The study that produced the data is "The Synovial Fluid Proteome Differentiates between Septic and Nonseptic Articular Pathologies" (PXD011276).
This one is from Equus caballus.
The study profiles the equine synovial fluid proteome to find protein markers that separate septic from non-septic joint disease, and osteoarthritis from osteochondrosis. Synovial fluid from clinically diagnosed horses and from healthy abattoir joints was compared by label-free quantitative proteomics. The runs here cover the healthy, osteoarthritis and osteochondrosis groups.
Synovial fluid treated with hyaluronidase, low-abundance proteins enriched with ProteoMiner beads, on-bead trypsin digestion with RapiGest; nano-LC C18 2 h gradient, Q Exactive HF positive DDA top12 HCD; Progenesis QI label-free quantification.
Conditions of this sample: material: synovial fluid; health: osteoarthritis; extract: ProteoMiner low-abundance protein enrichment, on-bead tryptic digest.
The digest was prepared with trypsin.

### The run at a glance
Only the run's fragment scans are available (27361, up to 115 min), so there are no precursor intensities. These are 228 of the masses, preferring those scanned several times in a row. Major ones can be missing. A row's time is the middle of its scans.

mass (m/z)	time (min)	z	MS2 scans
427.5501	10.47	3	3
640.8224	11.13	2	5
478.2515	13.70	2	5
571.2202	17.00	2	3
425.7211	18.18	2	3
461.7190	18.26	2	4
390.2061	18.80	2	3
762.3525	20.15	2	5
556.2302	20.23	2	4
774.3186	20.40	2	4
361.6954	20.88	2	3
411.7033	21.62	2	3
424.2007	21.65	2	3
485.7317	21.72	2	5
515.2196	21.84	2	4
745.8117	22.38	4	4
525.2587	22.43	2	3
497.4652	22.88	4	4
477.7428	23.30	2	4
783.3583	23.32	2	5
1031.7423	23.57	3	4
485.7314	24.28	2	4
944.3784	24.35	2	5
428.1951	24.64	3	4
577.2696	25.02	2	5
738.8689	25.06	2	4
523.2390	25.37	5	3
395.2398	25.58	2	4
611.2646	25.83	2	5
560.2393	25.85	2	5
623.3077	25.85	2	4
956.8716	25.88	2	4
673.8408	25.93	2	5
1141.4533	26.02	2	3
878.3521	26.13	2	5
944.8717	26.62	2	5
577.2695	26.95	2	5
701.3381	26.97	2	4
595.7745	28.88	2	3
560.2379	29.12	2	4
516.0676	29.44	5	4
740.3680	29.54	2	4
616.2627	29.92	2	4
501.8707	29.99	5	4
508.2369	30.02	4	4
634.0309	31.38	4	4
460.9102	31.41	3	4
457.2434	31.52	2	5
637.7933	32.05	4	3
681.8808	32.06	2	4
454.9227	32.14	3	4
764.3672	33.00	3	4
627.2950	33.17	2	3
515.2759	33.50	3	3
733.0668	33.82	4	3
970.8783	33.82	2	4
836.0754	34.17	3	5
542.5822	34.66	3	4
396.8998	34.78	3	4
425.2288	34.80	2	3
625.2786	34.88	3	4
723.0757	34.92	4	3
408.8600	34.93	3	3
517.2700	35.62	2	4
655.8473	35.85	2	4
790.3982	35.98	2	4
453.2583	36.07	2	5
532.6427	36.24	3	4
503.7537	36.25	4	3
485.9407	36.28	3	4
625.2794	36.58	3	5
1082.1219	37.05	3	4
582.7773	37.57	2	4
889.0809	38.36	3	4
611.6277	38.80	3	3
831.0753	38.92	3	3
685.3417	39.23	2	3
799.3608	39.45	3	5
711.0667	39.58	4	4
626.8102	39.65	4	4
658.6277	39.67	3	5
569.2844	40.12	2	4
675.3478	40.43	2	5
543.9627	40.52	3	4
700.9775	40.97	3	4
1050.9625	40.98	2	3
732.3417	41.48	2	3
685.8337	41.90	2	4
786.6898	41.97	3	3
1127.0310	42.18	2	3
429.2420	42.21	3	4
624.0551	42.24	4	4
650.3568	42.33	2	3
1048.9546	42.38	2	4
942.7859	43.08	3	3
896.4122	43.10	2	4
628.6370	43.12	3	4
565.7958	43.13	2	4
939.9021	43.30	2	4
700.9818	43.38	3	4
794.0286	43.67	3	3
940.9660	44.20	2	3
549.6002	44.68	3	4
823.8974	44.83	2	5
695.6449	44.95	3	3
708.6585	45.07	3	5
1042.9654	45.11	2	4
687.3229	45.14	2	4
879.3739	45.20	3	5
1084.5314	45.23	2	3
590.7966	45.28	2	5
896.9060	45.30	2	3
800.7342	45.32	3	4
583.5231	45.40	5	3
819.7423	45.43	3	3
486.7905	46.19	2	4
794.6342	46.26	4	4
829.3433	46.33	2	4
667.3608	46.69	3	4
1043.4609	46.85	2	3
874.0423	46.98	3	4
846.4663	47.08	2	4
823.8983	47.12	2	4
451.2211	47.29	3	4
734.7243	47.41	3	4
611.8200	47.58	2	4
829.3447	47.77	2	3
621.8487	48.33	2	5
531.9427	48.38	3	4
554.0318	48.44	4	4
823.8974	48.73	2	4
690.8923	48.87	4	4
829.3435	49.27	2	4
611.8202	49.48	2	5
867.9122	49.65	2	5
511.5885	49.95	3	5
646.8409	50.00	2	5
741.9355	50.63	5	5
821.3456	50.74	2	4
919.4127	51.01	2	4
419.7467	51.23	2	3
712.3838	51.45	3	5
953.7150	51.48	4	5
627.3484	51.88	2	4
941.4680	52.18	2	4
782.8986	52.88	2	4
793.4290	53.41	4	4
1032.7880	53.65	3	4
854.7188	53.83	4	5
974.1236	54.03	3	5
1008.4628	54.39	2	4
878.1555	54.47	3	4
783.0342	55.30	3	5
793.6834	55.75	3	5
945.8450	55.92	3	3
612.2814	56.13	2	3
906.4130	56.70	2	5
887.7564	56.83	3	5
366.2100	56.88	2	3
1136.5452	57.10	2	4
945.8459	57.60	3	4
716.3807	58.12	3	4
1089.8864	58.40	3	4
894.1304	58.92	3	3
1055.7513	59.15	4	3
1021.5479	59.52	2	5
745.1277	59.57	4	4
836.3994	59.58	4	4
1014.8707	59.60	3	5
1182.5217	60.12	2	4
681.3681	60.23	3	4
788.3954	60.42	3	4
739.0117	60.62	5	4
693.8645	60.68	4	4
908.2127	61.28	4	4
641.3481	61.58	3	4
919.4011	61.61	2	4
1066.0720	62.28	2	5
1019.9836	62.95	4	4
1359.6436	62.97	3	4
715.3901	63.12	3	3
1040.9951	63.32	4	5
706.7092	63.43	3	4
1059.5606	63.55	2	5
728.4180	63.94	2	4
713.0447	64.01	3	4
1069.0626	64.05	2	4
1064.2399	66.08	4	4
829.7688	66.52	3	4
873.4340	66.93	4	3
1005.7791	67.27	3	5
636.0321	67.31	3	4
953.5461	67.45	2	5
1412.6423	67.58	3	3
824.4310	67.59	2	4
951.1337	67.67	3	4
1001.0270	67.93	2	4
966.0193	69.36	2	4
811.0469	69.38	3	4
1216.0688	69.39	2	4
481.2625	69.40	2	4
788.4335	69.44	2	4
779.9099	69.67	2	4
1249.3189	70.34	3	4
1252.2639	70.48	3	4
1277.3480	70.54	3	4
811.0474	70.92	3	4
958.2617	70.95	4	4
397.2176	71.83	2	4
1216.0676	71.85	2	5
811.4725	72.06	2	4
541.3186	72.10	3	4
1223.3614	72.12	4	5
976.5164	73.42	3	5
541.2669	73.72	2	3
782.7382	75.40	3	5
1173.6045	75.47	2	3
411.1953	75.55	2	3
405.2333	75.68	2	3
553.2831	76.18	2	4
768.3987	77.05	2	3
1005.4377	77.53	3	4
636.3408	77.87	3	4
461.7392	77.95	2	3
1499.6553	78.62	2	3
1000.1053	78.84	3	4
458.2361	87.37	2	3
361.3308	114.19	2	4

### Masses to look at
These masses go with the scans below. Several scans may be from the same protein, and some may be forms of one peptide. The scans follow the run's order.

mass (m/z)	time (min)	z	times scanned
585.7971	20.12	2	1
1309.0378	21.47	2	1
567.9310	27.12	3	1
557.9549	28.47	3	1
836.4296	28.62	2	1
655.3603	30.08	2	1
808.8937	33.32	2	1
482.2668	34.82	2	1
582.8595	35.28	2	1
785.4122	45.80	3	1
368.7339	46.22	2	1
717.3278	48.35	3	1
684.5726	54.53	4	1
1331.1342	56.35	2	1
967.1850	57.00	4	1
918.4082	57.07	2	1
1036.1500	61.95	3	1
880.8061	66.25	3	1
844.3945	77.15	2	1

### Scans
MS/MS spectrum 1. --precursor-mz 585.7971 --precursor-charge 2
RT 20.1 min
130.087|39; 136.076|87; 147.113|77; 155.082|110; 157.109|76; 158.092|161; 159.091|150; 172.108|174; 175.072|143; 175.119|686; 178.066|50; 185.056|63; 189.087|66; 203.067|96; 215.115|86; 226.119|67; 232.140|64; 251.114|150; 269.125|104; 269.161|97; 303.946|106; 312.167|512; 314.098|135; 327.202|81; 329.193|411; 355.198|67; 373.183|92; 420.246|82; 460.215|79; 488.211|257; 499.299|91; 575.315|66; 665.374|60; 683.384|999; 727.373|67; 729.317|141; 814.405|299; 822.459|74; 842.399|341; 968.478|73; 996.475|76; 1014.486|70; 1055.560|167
What each peak is:
- 175.12: y1 +R
- 232.14: y2 +G
- 329.19: y3 +P
- 499.30: y5 +GI
- 683.38: y7 +PS
- 420.25: y8++ +R
- 1055.56: y10 +SE
- 203.07: b2 +DS
- 488.21: b4 +ER
- 729.32: b7 +PSG
- 842.40: b8 +I
- 996.48: b10 +PG
- 157.11: y1-H2O
- 158.09: y1-NH3
- 215.12: y2-NH3
- 312.17: y3-NH3
- 665.37: y7-H2O
- 822.46: y8-NH3
- 185.06: b2-H2O
- 314.10: b3-H2O
- 175.07: a2
- 460.22: a4
- 814.41: a8
- 968.48: a10
- 155.08: int. PG
- 355.20: int. PSGI
- 373.18: int. SER
Match: DSERPSGIPGR
Conf.: 0.99
Could also be: none close
Source protein: Ig-like domain-containing protein (A0A3Q2I2H1)

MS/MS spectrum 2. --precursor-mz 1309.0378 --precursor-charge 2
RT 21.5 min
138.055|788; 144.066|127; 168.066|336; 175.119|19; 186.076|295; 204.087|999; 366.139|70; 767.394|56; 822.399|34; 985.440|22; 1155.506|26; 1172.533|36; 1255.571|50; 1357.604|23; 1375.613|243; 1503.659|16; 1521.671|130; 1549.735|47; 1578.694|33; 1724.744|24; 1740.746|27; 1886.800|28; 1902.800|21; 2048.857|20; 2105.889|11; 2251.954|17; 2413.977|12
What each peak is: no assignments
Match: no confident match

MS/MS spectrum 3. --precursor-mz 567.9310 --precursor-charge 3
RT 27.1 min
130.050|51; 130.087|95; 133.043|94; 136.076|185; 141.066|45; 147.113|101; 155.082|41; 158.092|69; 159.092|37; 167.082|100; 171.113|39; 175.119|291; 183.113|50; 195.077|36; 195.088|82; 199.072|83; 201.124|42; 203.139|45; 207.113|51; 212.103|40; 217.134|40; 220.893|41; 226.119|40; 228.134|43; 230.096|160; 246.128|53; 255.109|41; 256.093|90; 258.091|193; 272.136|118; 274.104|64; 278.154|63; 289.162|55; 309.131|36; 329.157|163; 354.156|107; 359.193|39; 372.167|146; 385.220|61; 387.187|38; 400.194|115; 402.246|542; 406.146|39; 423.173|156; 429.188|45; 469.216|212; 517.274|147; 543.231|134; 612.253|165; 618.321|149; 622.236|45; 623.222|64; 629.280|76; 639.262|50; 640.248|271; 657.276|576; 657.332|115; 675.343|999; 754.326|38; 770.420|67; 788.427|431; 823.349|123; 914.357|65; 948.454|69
What each peak is:
- 175.12: y1 +R
- 289.16: y2 +N
- 402.25: y3 +L
- 517.27: y4 +D
- 618.32: y5 +T
- 675.34: y6 +G
- 788.43: y7 +I
- 948.45: y8 +C(cam)
- 372.17: b3 +SFH
- 429.19: b4 +G
- 543.23: b5 +N
- 657.28: b6 +N
- 754.33: b7 +P
- 914.36: b8 +C(cam)
- 158.09: y1-NH3
- 272.14: y2-NH3
- 385.22: y3-NH3
- 657.33: y6-H2O
- 770.42: y7-H2O
- 354.16: b3-H2O
- 639.26: b6-H2O
- 640.25: b6-NH3
- 207.11: a2
- 629.28: a6
- 171.11: int. IG
- 195.09: int. HG
- 212.10: int. NP
- 228.13: int. LN
- 230.10: int. PC(cam)-CO
- 256.09: int. GTD-H2O
- 258.09: int. PC(cam)
- 274.10: int. GTD
- 309.13: int. HGN
- 387.19: int. IGTD
- 423.17: int. HGNN
- 133.04: imm. C(cam)
Match: SFHGNNPC(cam)IGTDLNR
Conf.: 0.99
Could also be: none close
Source protein: Carboxypeptidase B2 (CPB2, A0A5F5PLV2)

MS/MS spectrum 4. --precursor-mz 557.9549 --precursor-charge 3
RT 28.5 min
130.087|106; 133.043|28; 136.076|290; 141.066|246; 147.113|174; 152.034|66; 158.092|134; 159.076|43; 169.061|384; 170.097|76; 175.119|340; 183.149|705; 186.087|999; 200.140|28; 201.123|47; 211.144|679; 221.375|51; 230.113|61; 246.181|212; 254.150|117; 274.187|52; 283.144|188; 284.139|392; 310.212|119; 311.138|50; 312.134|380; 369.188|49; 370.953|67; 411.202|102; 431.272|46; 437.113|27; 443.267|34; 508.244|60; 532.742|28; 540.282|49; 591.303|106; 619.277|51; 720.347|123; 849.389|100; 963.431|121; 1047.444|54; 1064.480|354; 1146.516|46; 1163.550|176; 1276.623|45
What each peak is:
- 175.12: y1 +R
- 431.27: y3 +QK
- 591.30: y4 +C(cam)
- 720.35: y5 +E
- 849.39: y6 +E
- 963.43: y7 +N
- 1064.48: y8 +T
- 532.74: y8++
- 1163.55: y9 +V
- 1276.62: y10 +L
- 186.09: b2 +AN
- 1047.44: y8-NH3
- 1146.52: y9-NH3
- 169.06: b2-NH3
- 158.09: a2
- 183.15: int. LP-CO
- 201.12: int. VT
- 211.14: int. LP
- 310.21: int. PLV
- 133.04: imm. C(cam)
Match: ANLPLVTNEEC(cam)QKR
Conf.: 0.99
Could also be: none close
Source protein: Kallikrein B1 (KLKB1, A0A9L0S4R5)

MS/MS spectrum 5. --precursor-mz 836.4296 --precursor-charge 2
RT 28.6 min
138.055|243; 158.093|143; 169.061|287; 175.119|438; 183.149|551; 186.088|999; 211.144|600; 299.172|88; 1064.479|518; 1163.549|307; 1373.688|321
The same neutral mass as scan 4, at another charge and at about the same time. Shared peaks include scan 4's b2, y1, y8 and y9.
What each peak is:
- 175.12: y1 +R
- 1064.48: y8
- 1163.55: y9 +V
- 1373.69: y11 +PL
- 186.09: b2 +AN
- 299.17: b3 +L
- 169.06: b2-NH3
- 158.09: a2
- 183.15: int. LP-CO
- 211.14: int. LP
Match: ANLPLVTNEEC(cam)QKR
Conf.: 0.90
Could also be: none close
Source protein: Kallikrein B1 (KLKB1, A0A9L0S4R5)

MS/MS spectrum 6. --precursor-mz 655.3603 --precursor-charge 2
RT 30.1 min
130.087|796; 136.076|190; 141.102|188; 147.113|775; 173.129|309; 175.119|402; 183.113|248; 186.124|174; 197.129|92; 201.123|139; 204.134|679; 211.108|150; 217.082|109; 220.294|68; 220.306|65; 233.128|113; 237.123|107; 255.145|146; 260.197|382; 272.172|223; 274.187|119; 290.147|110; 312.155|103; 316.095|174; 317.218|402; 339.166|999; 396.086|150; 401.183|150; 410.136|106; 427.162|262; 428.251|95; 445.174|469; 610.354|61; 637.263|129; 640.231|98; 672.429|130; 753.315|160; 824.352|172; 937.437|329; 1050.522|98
What each peak is:
- 147.11: y1 +K
- 260.20: y2 +I
- 672.43: y6
- 201.12: b2 +IS
- 753.32: b7
- 937.44: b9 +IA
- 1050.52: b10 +L
- 130.09: y1-NH3
- 183.11: b2-H2O
- 312.16: b3-H2O
- 173.13: a2
Match: ISENGHDIALIK
Conf.: 0.99
Could also be: none close
Source protein: Kallikrein B1 (KLKB1, A0A9L0S4R5)

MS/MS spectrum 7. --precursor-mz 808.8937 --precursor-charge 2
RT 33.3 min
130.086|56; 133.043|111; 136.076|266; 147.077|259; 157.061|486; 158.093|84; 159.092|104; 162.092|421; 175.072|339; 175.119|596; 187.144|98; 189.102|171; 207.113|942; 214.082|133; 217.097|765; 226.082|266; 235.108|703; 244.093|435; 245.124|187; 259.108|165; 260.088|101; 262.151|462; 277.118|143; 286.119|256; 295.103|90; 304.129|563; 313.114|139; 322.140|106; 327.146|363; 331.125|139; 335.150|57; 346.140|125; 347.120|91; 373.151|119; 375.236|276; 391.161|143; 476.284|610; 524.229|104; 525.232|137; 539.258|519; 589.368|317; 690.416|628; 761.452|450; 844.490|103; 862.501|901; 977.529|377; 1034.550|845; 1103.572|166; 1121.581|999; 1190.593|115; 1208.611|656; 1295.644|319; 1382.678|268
What each peak is:
- 175.12: y1 +R
- 262.15: y2 +S
- 375.24: y3 +I
- 476.28: y4 +T
- 589.37: y5 +L
- 690.42: y6 +T
- 761.45: y7 +A
- 862.50: y8 +T
- 977.53: y9 +N(deam)
- 1034.55: y10 +G
- 1121.58: y11 +S
- 1208.61: y12 +S
- 1295.64: y13 +S
- 1382.68: y14 +S
- 235.11: b2 +FS
- 322.14: b3 +S
- 158.09: y1-NH3
- 245.12: y2-NH3
- 844.49: y8-H2O
- 1103.57: y11-H2O
- 1190.59: y12-H2O
- 217.10: b2-H2O
- 304.13: b3-H2O
- 391.16: b4-H2O
- 207.11: a2
- 147.08: int. SS-CO
- 157.06: int. SS-H2O
- 175.07: int. SS
- 260.09: int. SGN(deam)
- 347.12: int. SSGN(deam)
Match: FSSSSSGN(deam)TATLTISR
Conf.: 0.99
Could also be: none close
Source protein: Ig-like domain-containing protein (A0A3Q2I2H1)

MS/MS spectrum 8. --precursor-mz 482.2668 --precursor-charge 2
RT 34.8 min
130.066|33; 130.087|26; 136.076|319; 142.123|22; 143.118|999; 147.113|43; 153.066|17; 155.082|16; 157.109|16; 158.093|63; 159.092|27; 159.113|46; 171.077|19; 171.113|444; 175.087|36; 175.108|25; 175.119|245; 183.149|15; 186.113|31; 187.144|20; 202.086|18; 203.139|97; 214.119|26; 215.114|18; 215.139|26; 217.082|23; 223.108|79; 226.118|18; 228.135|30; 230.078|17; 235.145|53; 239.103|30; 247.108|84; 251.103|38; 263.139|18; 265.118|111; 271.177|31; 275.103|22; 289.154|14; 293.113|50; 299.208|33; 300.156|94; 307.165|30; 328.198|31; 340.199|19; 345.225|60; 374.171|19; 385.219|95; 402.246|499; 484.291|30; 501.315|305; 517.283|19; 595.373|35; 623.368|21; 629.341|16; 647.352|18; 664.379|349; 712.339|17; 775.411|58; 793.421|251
What each peak is:
- 175.12: y1 +R
- 402.25: y3 +NI
- 501.32: y4 +V
- 664.38: y5 +Y
- 793.42: y6 +E
- 171.11: b2 +IG
- 300.16: b3 +E
- 157.11: y1-H2O
- 158.09: y1-NH3
- 271.18: y2-NH3
- 385.22: y3-NH3
- 484.29: y4-NH3
- 647.35: y5-NH3
- 775.41: y6-H2O
- 143.12: a2
- 214.12: int. VN
- 228.14: int. NI
- 235.15: int. YV-CO
- 263.14: int. YV
- 265.12: int. EY-CO
- 275.10: int. EY-H2O
- 293.11: int. EY
- 136.08: imm. Y
Match: IGEYVNIR
Conf.: 0.99
Could also be: none close
Source protein: DEAH-box helicase 38 (DHX38, A0A3Q2H5W0)

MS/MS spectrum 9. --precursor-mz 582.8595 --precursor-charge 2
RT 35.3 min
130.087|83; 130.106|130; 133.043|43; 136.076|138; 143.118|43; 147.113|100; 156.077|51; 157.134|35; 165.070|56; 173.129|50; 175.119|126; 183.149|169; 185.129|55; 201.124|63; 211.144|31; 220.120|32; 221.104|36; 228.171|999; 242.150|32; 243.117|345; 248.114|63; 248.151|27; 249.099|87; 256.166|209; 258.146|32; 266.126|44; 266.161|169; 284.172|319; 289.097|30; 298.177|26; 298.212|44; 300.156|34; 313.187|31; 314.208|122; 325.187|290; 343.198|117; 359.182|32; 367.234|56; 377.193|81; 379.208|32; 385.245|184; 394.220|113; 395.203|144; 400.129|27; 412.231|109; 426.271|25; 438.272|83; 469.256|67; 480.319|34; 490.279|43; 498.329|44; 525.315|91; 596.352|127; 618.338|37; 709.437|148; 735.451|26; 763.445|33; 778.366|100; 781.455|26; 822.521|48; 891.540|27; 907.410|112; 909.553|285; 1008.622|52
What each peak is:
- 147.11: y1 +K
- 284.17: y2 +H
- 412.23: y3 +Q
- 525.32: y4 +I
- 596.35: y5 +A
- 709.44: y6 +L
- 822.52: y7 +I
- 909.55: y8 +S
- 1008.62: y9 +V
- 256.17: b2 +(cam)-VV
- 343.20: b3 +S
- 130.09: y1-NH3
- 266.16: y2-H2O
- 394.22: y3-H2O
- 395.20: y3-NH3
- 891.54: y8-H2O
- 325.19: b3-H2O
- 438.27: b4-H2O
- 228.17: a2
- 157.13: int. LA-CO
- 173.13: int. SI-CO
- 185.13: int. LA
- 201.12: int. SI
- 242.15: int. IQ
- 266.13: int. QH
- 298.21: int. ILA
- 313.19: int. AIQ
- 314.21: int. SIL
- 379.21: int. IQH
- 385.25: int. SILA
- 426.27: int. LAIQ
Match: (cam)-VVSILAIQHK
Conf.: 0.85
Could also be: none close
Source protein: Immunoglobulin heavy constant mu (IGHM, A0A5F5PLA4)

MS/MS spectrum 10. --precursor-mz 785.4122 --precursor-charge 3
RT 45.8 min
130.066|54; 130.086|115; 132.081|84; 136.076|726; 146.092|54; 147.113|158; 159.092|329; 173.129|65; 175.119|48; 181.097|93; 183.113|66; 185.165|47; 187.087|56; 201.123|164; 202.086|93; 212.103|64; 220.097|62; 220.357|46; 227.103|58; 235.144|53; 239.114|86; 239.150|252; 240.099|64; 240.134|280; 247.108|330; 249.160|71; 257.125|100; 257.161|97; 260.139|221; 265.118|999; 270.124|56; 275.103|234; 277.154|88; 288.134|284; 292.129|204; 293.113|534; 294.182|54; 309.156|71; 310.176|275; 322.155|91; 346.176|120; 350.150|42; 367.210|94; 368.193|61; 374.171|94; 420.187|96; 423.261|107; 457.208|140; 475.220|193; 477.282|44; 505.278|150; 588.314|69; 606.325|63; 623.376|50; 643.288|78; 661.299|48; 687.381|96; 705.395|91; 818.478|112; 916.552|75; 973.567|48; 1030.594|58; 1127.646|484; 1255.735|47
What each peak is:
- 147.11: y1 +K
- 310.18: y2 +Y
- 423.26: y3 +I
- 623.38: y5 +TV
- 916.55: y8 +PPV
- 973.57: y9 +G
- 1030.59: y10 +G
- 1127.65: y11 +P
- 1255.74: y12 +K
- 293.11: b2 +EY
- 130.09: y1-NH3
- 275.10: b2-H2O
- 374.17: b3-H2O
- 475.22: b4-H2O
- 661.30: b5-H2O
- 265.12: a2
- 173.13: int. VT-CO
- 183.11: int. VT-H2O
- 201.12: int. VT
- 212.10: int. PGG
- 249.16: int. IY-CO
- 257.13: int. QQ
- 257.16: int. QK
- 260.14: int. TW-CO
- 270.12: int. TW-H2O
- 277.15: int. IY
- 288.13: int. TW
- 292.13: int. YQ
- 294.18: int. PPV
- 309.16: int. PGGP
- 322.16: int. WY-CO
- 350.15: int. WY
- 420.19: int. YQQ
- 505.28: int. PGGPPV
- 136.08: imm. Y
- 159.09: imm. W
Match: EYVTWYQQKPGGPPVTVIYK isolated at M+1
Conf.: 0.95
Could also be: none close
Source protein: Ig-like domain-containing protein (A0A3Q2I2H1)

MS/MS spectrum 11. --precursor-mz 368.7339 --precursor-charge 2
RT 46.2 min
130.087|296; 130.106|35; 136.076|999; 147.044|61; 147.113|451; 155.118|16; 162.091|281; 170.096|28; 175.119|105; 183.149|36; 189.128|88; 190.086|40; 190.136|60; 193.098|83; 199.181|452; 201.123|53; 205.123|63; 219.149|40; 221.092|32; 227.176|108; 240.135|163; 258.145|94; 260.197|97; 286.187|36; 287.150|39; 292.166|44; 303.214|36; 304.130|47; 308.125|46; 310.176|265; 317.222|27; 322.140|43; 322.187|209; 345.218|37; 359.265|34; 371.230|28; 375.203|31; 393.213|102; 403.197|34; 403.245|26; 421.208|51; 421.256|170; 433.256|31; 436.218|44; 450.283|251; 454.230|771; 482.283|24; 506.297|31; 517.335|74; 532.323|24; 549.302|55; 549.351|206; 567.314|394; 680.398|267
What each peak is: no assignments
Match: no peptide assigned

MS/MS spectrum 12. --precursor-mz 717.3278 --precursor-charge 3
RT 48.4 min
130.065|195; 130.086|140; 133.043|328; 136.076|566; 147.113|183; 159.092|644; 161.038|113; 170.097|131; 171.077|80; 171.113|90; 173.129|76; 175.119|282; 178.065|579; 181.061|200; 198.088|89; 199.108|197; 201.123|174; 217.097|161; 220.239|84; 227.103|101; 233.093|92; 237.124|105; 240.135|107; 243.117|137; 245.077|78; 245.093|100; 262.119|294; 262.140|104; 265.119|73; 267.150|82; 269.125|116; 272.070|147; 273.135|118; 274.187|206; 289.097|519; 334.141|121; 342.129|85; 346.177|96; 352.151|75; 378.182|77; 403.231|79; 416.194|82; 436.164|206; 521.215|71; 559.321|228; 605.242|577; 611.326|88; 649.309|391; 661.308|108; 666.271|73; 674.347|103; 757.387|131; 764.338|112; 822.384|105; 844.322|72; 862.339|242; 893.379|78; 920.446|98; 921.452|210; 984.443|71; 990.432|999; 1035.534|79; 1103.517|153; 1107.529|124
What each peak is:
- 147.11: y1 +K
- 649.31: y5
- 764.34: y6 +D
- 893.38: y7 +E
- 990.43: y8 +P
- 1103.52: y9 +L
- 289.10: b2 +C(cam)Q
- 436.16: b3 +F
- 130.09: y1-NH3
- 272.07: b2-NH3
- 666.27: b5-H2O
- 133.04: a1
- 334.14: int. TYS-H2O
- 342.13: int. PED
- 352.15: int. TYS
- 136.08: imm. Y
Match: C(cam)QFFTYSLLPEDC(cam)RGEK
Conf.: 0.99
Could also be: none close
Source protein: Kallikrein B1 (KLKB1, A0A9L0S4R5)
Another precursor seems to contribute: FNWYM(ox)DGVEVR (2+), giving y1 175.12, b2 262.12, y2 274.19, y3 403.23, y5 559.32, y6 674.35, y8 984.44

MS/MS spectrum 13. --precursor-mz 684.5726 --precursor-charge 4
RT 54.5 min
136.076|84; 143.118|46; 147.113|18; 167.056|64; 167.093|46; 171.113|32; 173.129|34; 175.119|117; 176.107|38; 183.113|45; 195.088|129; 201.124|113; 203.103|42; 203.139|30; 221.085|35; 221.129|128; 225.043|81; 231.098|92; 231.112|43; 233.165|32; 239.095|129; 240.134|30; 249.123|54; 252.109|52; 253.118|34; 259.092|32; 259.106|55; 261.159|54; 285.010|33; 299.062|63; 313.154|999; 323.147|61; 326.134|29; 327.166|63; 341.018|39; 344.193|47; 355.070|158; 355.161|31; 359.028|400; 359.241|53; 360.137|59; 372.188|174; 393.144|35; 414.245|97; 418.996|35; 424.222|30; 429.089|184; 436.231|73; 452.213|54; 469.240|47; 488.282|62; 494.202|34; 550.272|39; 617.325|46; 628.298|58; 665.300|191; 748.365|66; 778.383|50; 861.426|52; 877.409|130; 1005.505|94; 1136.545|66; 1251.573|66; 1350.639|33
What each peak is:
- 175.12: y1 +R
- 359.24: y3 +AL
- 488.28: y4 +E
- 617.33: y5 +E
- 748.37: y6 +M
- 877.41: y7 +E
- 1005.51: y8 +K
- 1136.55: y9 +M
- 1251.57: y10 +D
- 1350.64: y11 +V
- 195.09: b2 +GH
- 252.11: b3 +G
- 323.15: b4 +A
- 436.23: b5 +I
- 550.27: b6 +N
- 665.30: b7 +D
- 778.38: b8 +L
- 861.43: b9-H2O
- 167.09: a2
Match: GHGAINDLTFTEEVDMKEMEEALR
Conf.: 0.99
Could also be: none close
Source protein: Inter-alpha-trypsin inhibitor heavy chain H3 (ITIH3, F7AE68)

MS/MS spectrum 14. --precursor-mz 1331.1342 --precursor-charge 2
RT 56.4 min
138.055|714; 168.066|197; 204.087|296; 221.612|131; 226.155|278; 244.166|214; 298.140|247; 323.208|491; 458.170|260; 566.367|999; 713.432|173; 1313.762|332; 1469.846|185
What each peak is:
- 244.17: y2 +PK
- 566.37: y5 +PPK
- 713.43: y6 +F
- 1313.76: y12
- 1469.85: y14 +GV
- 226.16: y2-H2O
- 298.14: int. PAE
- 323.21: int. PPK
- 458.17: int. C(cam)PAE
Match: EC(cam)N(deam)GC(cam)PAEC(cam)LGVGPSVFIFPPKPK
Conf.: 0.50
Could also be: EC(cam)NGC(cam)PAEC(cam)LGVGPSVFIFPPKPK isolated at M+1, probability 0.05
Deamidation and a 13C precursor both add about 1 Da.
Source protein: Immunoglobulin heavy constant mu (IGHM, A0A5F5PLA4), if the peptide is right

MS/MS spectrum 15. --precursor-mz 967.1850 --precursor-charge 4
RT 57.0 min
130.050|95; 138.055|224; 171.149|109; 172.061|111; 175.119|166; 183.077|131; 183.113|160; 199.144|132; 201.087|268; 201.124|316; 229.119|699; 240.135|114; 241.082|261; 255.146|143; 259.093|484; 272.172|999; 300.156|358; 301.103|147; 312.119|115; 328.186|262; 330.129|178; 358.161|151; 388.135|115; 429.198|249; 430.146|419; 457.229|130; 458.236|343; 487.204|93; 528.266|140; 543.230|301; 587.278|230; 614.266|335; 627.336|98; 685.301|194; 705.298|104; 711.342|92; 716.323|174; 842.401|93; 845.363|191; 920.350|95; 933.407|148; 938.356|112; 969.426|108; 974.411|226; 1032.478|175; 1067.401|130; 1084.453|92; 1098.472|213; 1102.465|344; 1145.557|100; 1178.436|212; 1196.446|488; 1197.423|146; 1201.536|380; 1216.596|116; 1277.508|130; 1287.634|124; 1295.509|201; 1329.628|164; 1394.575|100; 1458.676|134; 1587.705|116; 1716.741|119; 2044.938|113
What each peak is:
- 175.12: y1 +R
- 272.17: y2 +P
- 458.24: y4 +GE
- 587.28: y5 +E
- 716.32: y6 +E
- 845.36: y7 +E
- 974.41: y8 +E
- 1102.47: y9 +Q
- 1201.54: y10 +V
- 1329.63: y11 +K
- 1458.68: y12 +E
- 1587.71: y13 +E
- 1716.74: y14 +E
- 938.36: b8
- 1067.40: b9 +E
- 1196.45: b10 +E
- 1295.51: b11 +V
- 1394.58: b12 +V
- 255.15: y2-NH3
- 1084.45: y9-H2O
- 543.23: y9-NH3++
- 711.34: b7-H3PO4
- 920.35: b8-H2O
- 969.43: b9-H3PO4
- 1098.47: b10-H3PO4
- 1178.44: b10-H2O
- 1277.51: b11-H2O
- 171.15: int. VV-CO
- 183.08: int. EA-H2O
- 199.14: int. VV
- 201.09: int. EA
- 201.12: int. EV-CO
- 229.12: int. EV
- 241.08: int. EE-H2O
- 259.09: int. EE
- 300.16: int. VEA
- 312.12: int. EAE-H2O
- 328.19: int. EVV
- 330.13: int. EAE
- 358.16: int. EEV
- 388.14: int. EEE
- 429.20: int. VEAE
- 457.23: int. EEVV
- 487.20: int. EEEV
Match: EGVRAS(ph)EEEEVVEAEVVEVEEEKVQEEEEGEPR
Conf.: 0.90
Could also be: none close
Source protein: Serpin family A member 10 (SERPINA10, A0A5F5Q4D2)

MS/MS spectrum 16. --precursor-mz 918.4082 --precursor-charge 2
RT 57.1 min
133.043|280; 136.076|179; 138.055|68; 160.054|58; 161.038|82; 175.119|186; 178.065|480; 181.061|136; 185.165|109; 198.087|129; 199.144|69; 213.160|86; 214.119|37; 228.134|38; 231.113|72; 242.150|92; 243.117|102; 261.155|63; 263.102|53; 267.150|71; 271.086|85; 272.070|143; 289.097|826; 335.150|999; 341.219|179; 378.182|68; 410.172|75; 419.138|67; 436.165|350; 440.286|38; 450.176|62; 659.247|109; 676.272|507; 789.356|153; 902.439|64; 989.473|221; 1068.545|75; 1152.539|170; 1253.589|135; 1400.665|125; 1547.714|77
Against scan 12, the neutral mass is about 314.16 Da lighter. Shared peaks include scan 12's b2 and b3. Moved by the same mass: that scan's y5 to 335.15 (y2 here), y6 to 450.18 (y3 here), y8 to 676.27 (y5 here), y9 to 789.36 (y6 here).
What each peak is:
- 175.12: y1 +R
- 335.15: y2 +C(cam)
- 450.18: y3 +D
- 676.27: y5 +PE
- 789.36: y6 +L
- 902.44: y7 +L
- 989.47: y8 +S
- 1152.54: y9 +Y
- 1253.59: y10 +T
- 1547.71: y12 +FF
- 289.10: b2 +C(cam)Q
- 436.17: b3 +F
- 659.25: y5-NH3
- 271.09: b2-H2O
- 272.07: b2-NH3
- 419.14: b3-NH3
- 133.04: a1
- 136.08: imm. Y
Match: C(cam)QFFTYSLLPEDC(cam)R
Conf.: 0.99
Could also be: none close
Source protein: Kallikrein B1 (KLKB1, A0A9L0S4R5)

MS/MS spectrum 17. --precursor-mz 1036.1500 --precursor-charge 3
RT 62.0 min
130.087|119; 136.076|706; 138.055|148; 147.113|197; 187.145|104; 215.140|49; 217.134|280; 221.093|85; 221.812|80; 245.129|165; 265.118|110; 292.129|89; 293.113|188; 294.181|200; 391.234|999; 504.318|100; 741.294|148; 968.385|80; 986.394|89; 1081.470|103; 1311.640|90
What each peak is:
- 147.11: y1 +K
- 294.18: y2 +F
- 391.23: y3 +P
- 504.32: y4 +I
- 1311.64: y11
- 293.11: b5++
- 741.29: b7 +GV
- 986.39: b10 +SGT
- 130.09: y1-NH3
- 968.39: b10-H2O
- 1081.47: b11-H2O
- 187.15: int. TI-CO
- 215.14: int. TI
- 217.13: int. PF-CO
- 221.09: int. YG
- 245.13: int. PF
- 292.13: int. YGA
- 136.08: imm. Y
Match: TDC(cam)HAGVSGTIYEYGALTIDGEEYIPFK
Conf.: 0.90
Could also be: none close
Source protein: Glutathione peroxidase (GPX3, A0A9L0SW24)

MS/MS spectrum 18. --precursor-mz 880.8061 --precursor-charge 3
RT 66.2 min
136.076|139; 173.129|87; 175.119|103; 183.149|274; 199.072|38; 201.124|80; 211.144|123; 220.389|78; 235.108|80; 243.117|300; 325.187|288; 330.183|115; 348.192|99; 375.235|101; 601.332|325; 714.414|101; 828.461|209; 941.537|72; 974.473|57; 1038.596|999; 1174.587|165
What each peak is:
- 175.12: y1 +R
- 375.24: y3 +SL
- 601.33: y5 +PE
- 714.41: y6 +L
- 828.46: y7 +N
- 941.54: y8 +L
- 1038.60: y9 +P
- 201.12: b2 +LS
- 348.19: b3 +F
- 1174.59: b10
- 330.18: b3-H2O
- 173.13: a2
- 183.15: int. PL-CO
- 211.14: int. PL
- 235.11: int. SF
- 325.19: int. PLN
- 136.08: imm. Y
Match: LSFLYLDHNALESVPLNLPESLR
Conf.: 0.90
Could also be: none close
Source protein: Mimecan (OGN, F6PVJ6)

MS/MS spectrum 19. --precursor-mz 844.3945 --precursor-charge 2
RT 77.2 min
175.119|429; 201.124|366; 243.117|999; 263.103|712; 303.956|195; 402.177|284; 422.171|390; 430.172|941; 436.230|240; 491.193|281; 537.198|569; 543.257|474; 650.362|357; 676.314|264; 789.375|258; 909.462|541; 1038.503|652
What each peak is:
- 175.12: y1 +R
- 436.23: y3 +NF
- 650.36: y5 +TL
- 909.46: y7 +C(cam)V
- 1038.50: y8 +E
- 422.17: b3 +(pyro)-QYF
- 537.20: b4 +D
Match: (pyro)-QYFDIEC(cam)VTLNFR
Conf.: 0.99
Could also be: none close
Source protein: Serpin family A member 10 (SERPINA10, A0A5F5Q4D2)

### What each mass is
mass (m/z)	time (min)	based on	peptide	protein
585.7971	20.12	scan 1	DSERPSGIPGR	Ig-like domain-containing protein (A0A3Q2I2H1)
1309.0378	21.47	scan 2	not assigned	-
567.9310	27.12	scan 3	SFHGNNPC(cam)IGTDLNR	CPB2
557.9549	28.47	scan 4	ANLPLVTNEEC(cam)QKR	KLKB1
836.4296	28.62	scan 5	ANLPLVTNEEC(cam)QKR	KLKB1
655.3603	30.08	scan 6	ISENGHDIALIK	KLKB1
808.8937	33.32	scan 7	FSSSSSGN(deam)TATLTISR	Ig-like domain-containing protein (A0A3Q2I2H1)
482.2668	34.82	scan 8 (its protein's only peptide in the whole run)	IGEYVNIR	DHX38 (rests on one peptide)
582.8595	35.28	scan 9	(cam)-VVSILAIQHK	IGHM
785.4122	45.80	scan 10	EYVTWYQQKPGGPPVTVIYK isolated at M+1	Ig-like domain-containing protein (A0A3Q2I2H1)
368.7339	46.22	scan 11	not assigned	-
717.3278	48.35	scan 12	C(cam)QFFTYSLLPEDC(cam)RGEK	KLKB1
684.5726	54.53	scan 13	GHGAINDLTFTEEVDMKEMEEALR	ITIH3
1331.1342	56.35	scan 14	EC(cam)N(deam)GC(cam)PAEC(cam)LGVGPSVFIFPPKPK (uncertain)	IGHM, if the peptide is right
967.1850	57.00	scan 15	EGVRAS(ph)EEEEVVEAEVVEVEEEKVQEEEEGEPR	SERPINA10
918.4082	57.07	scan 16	C(cam)QFFTYSLLPEDC(cam)R	KLKB1
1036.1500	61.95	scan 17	TDC(cam)HAGVSGTIYEYGALTIDGEEYIPFK	GPX3
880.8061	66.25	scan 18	LSFLYLDHNALESVPLNLPESLR	OGN
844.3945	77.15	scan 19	(pyro)-QYFDIEC(cam)VTLNFR	SERPINA10

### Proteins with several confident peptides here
- Scans 1, 7 and 10: 3 peptides of Ig-like domain-containing protein (A0A3Q2I2H1). These scans cover residues 30-76 of its 100 residues.
- Scans 4, 5, 6, 12 and 16: 4 peptides of Kallikrein B1 (KLKB1, A0A9L0S4R5). These scans cover residues 328-344, 477-488 and 538-551 of its 637 residues.
- Scans 15 and 19: 2 peptides of Serpin family A member 10 (SERPINA10, A0A5F5Q4D2). These scans cover residues 67-99 and 216-228 of its 476 residues.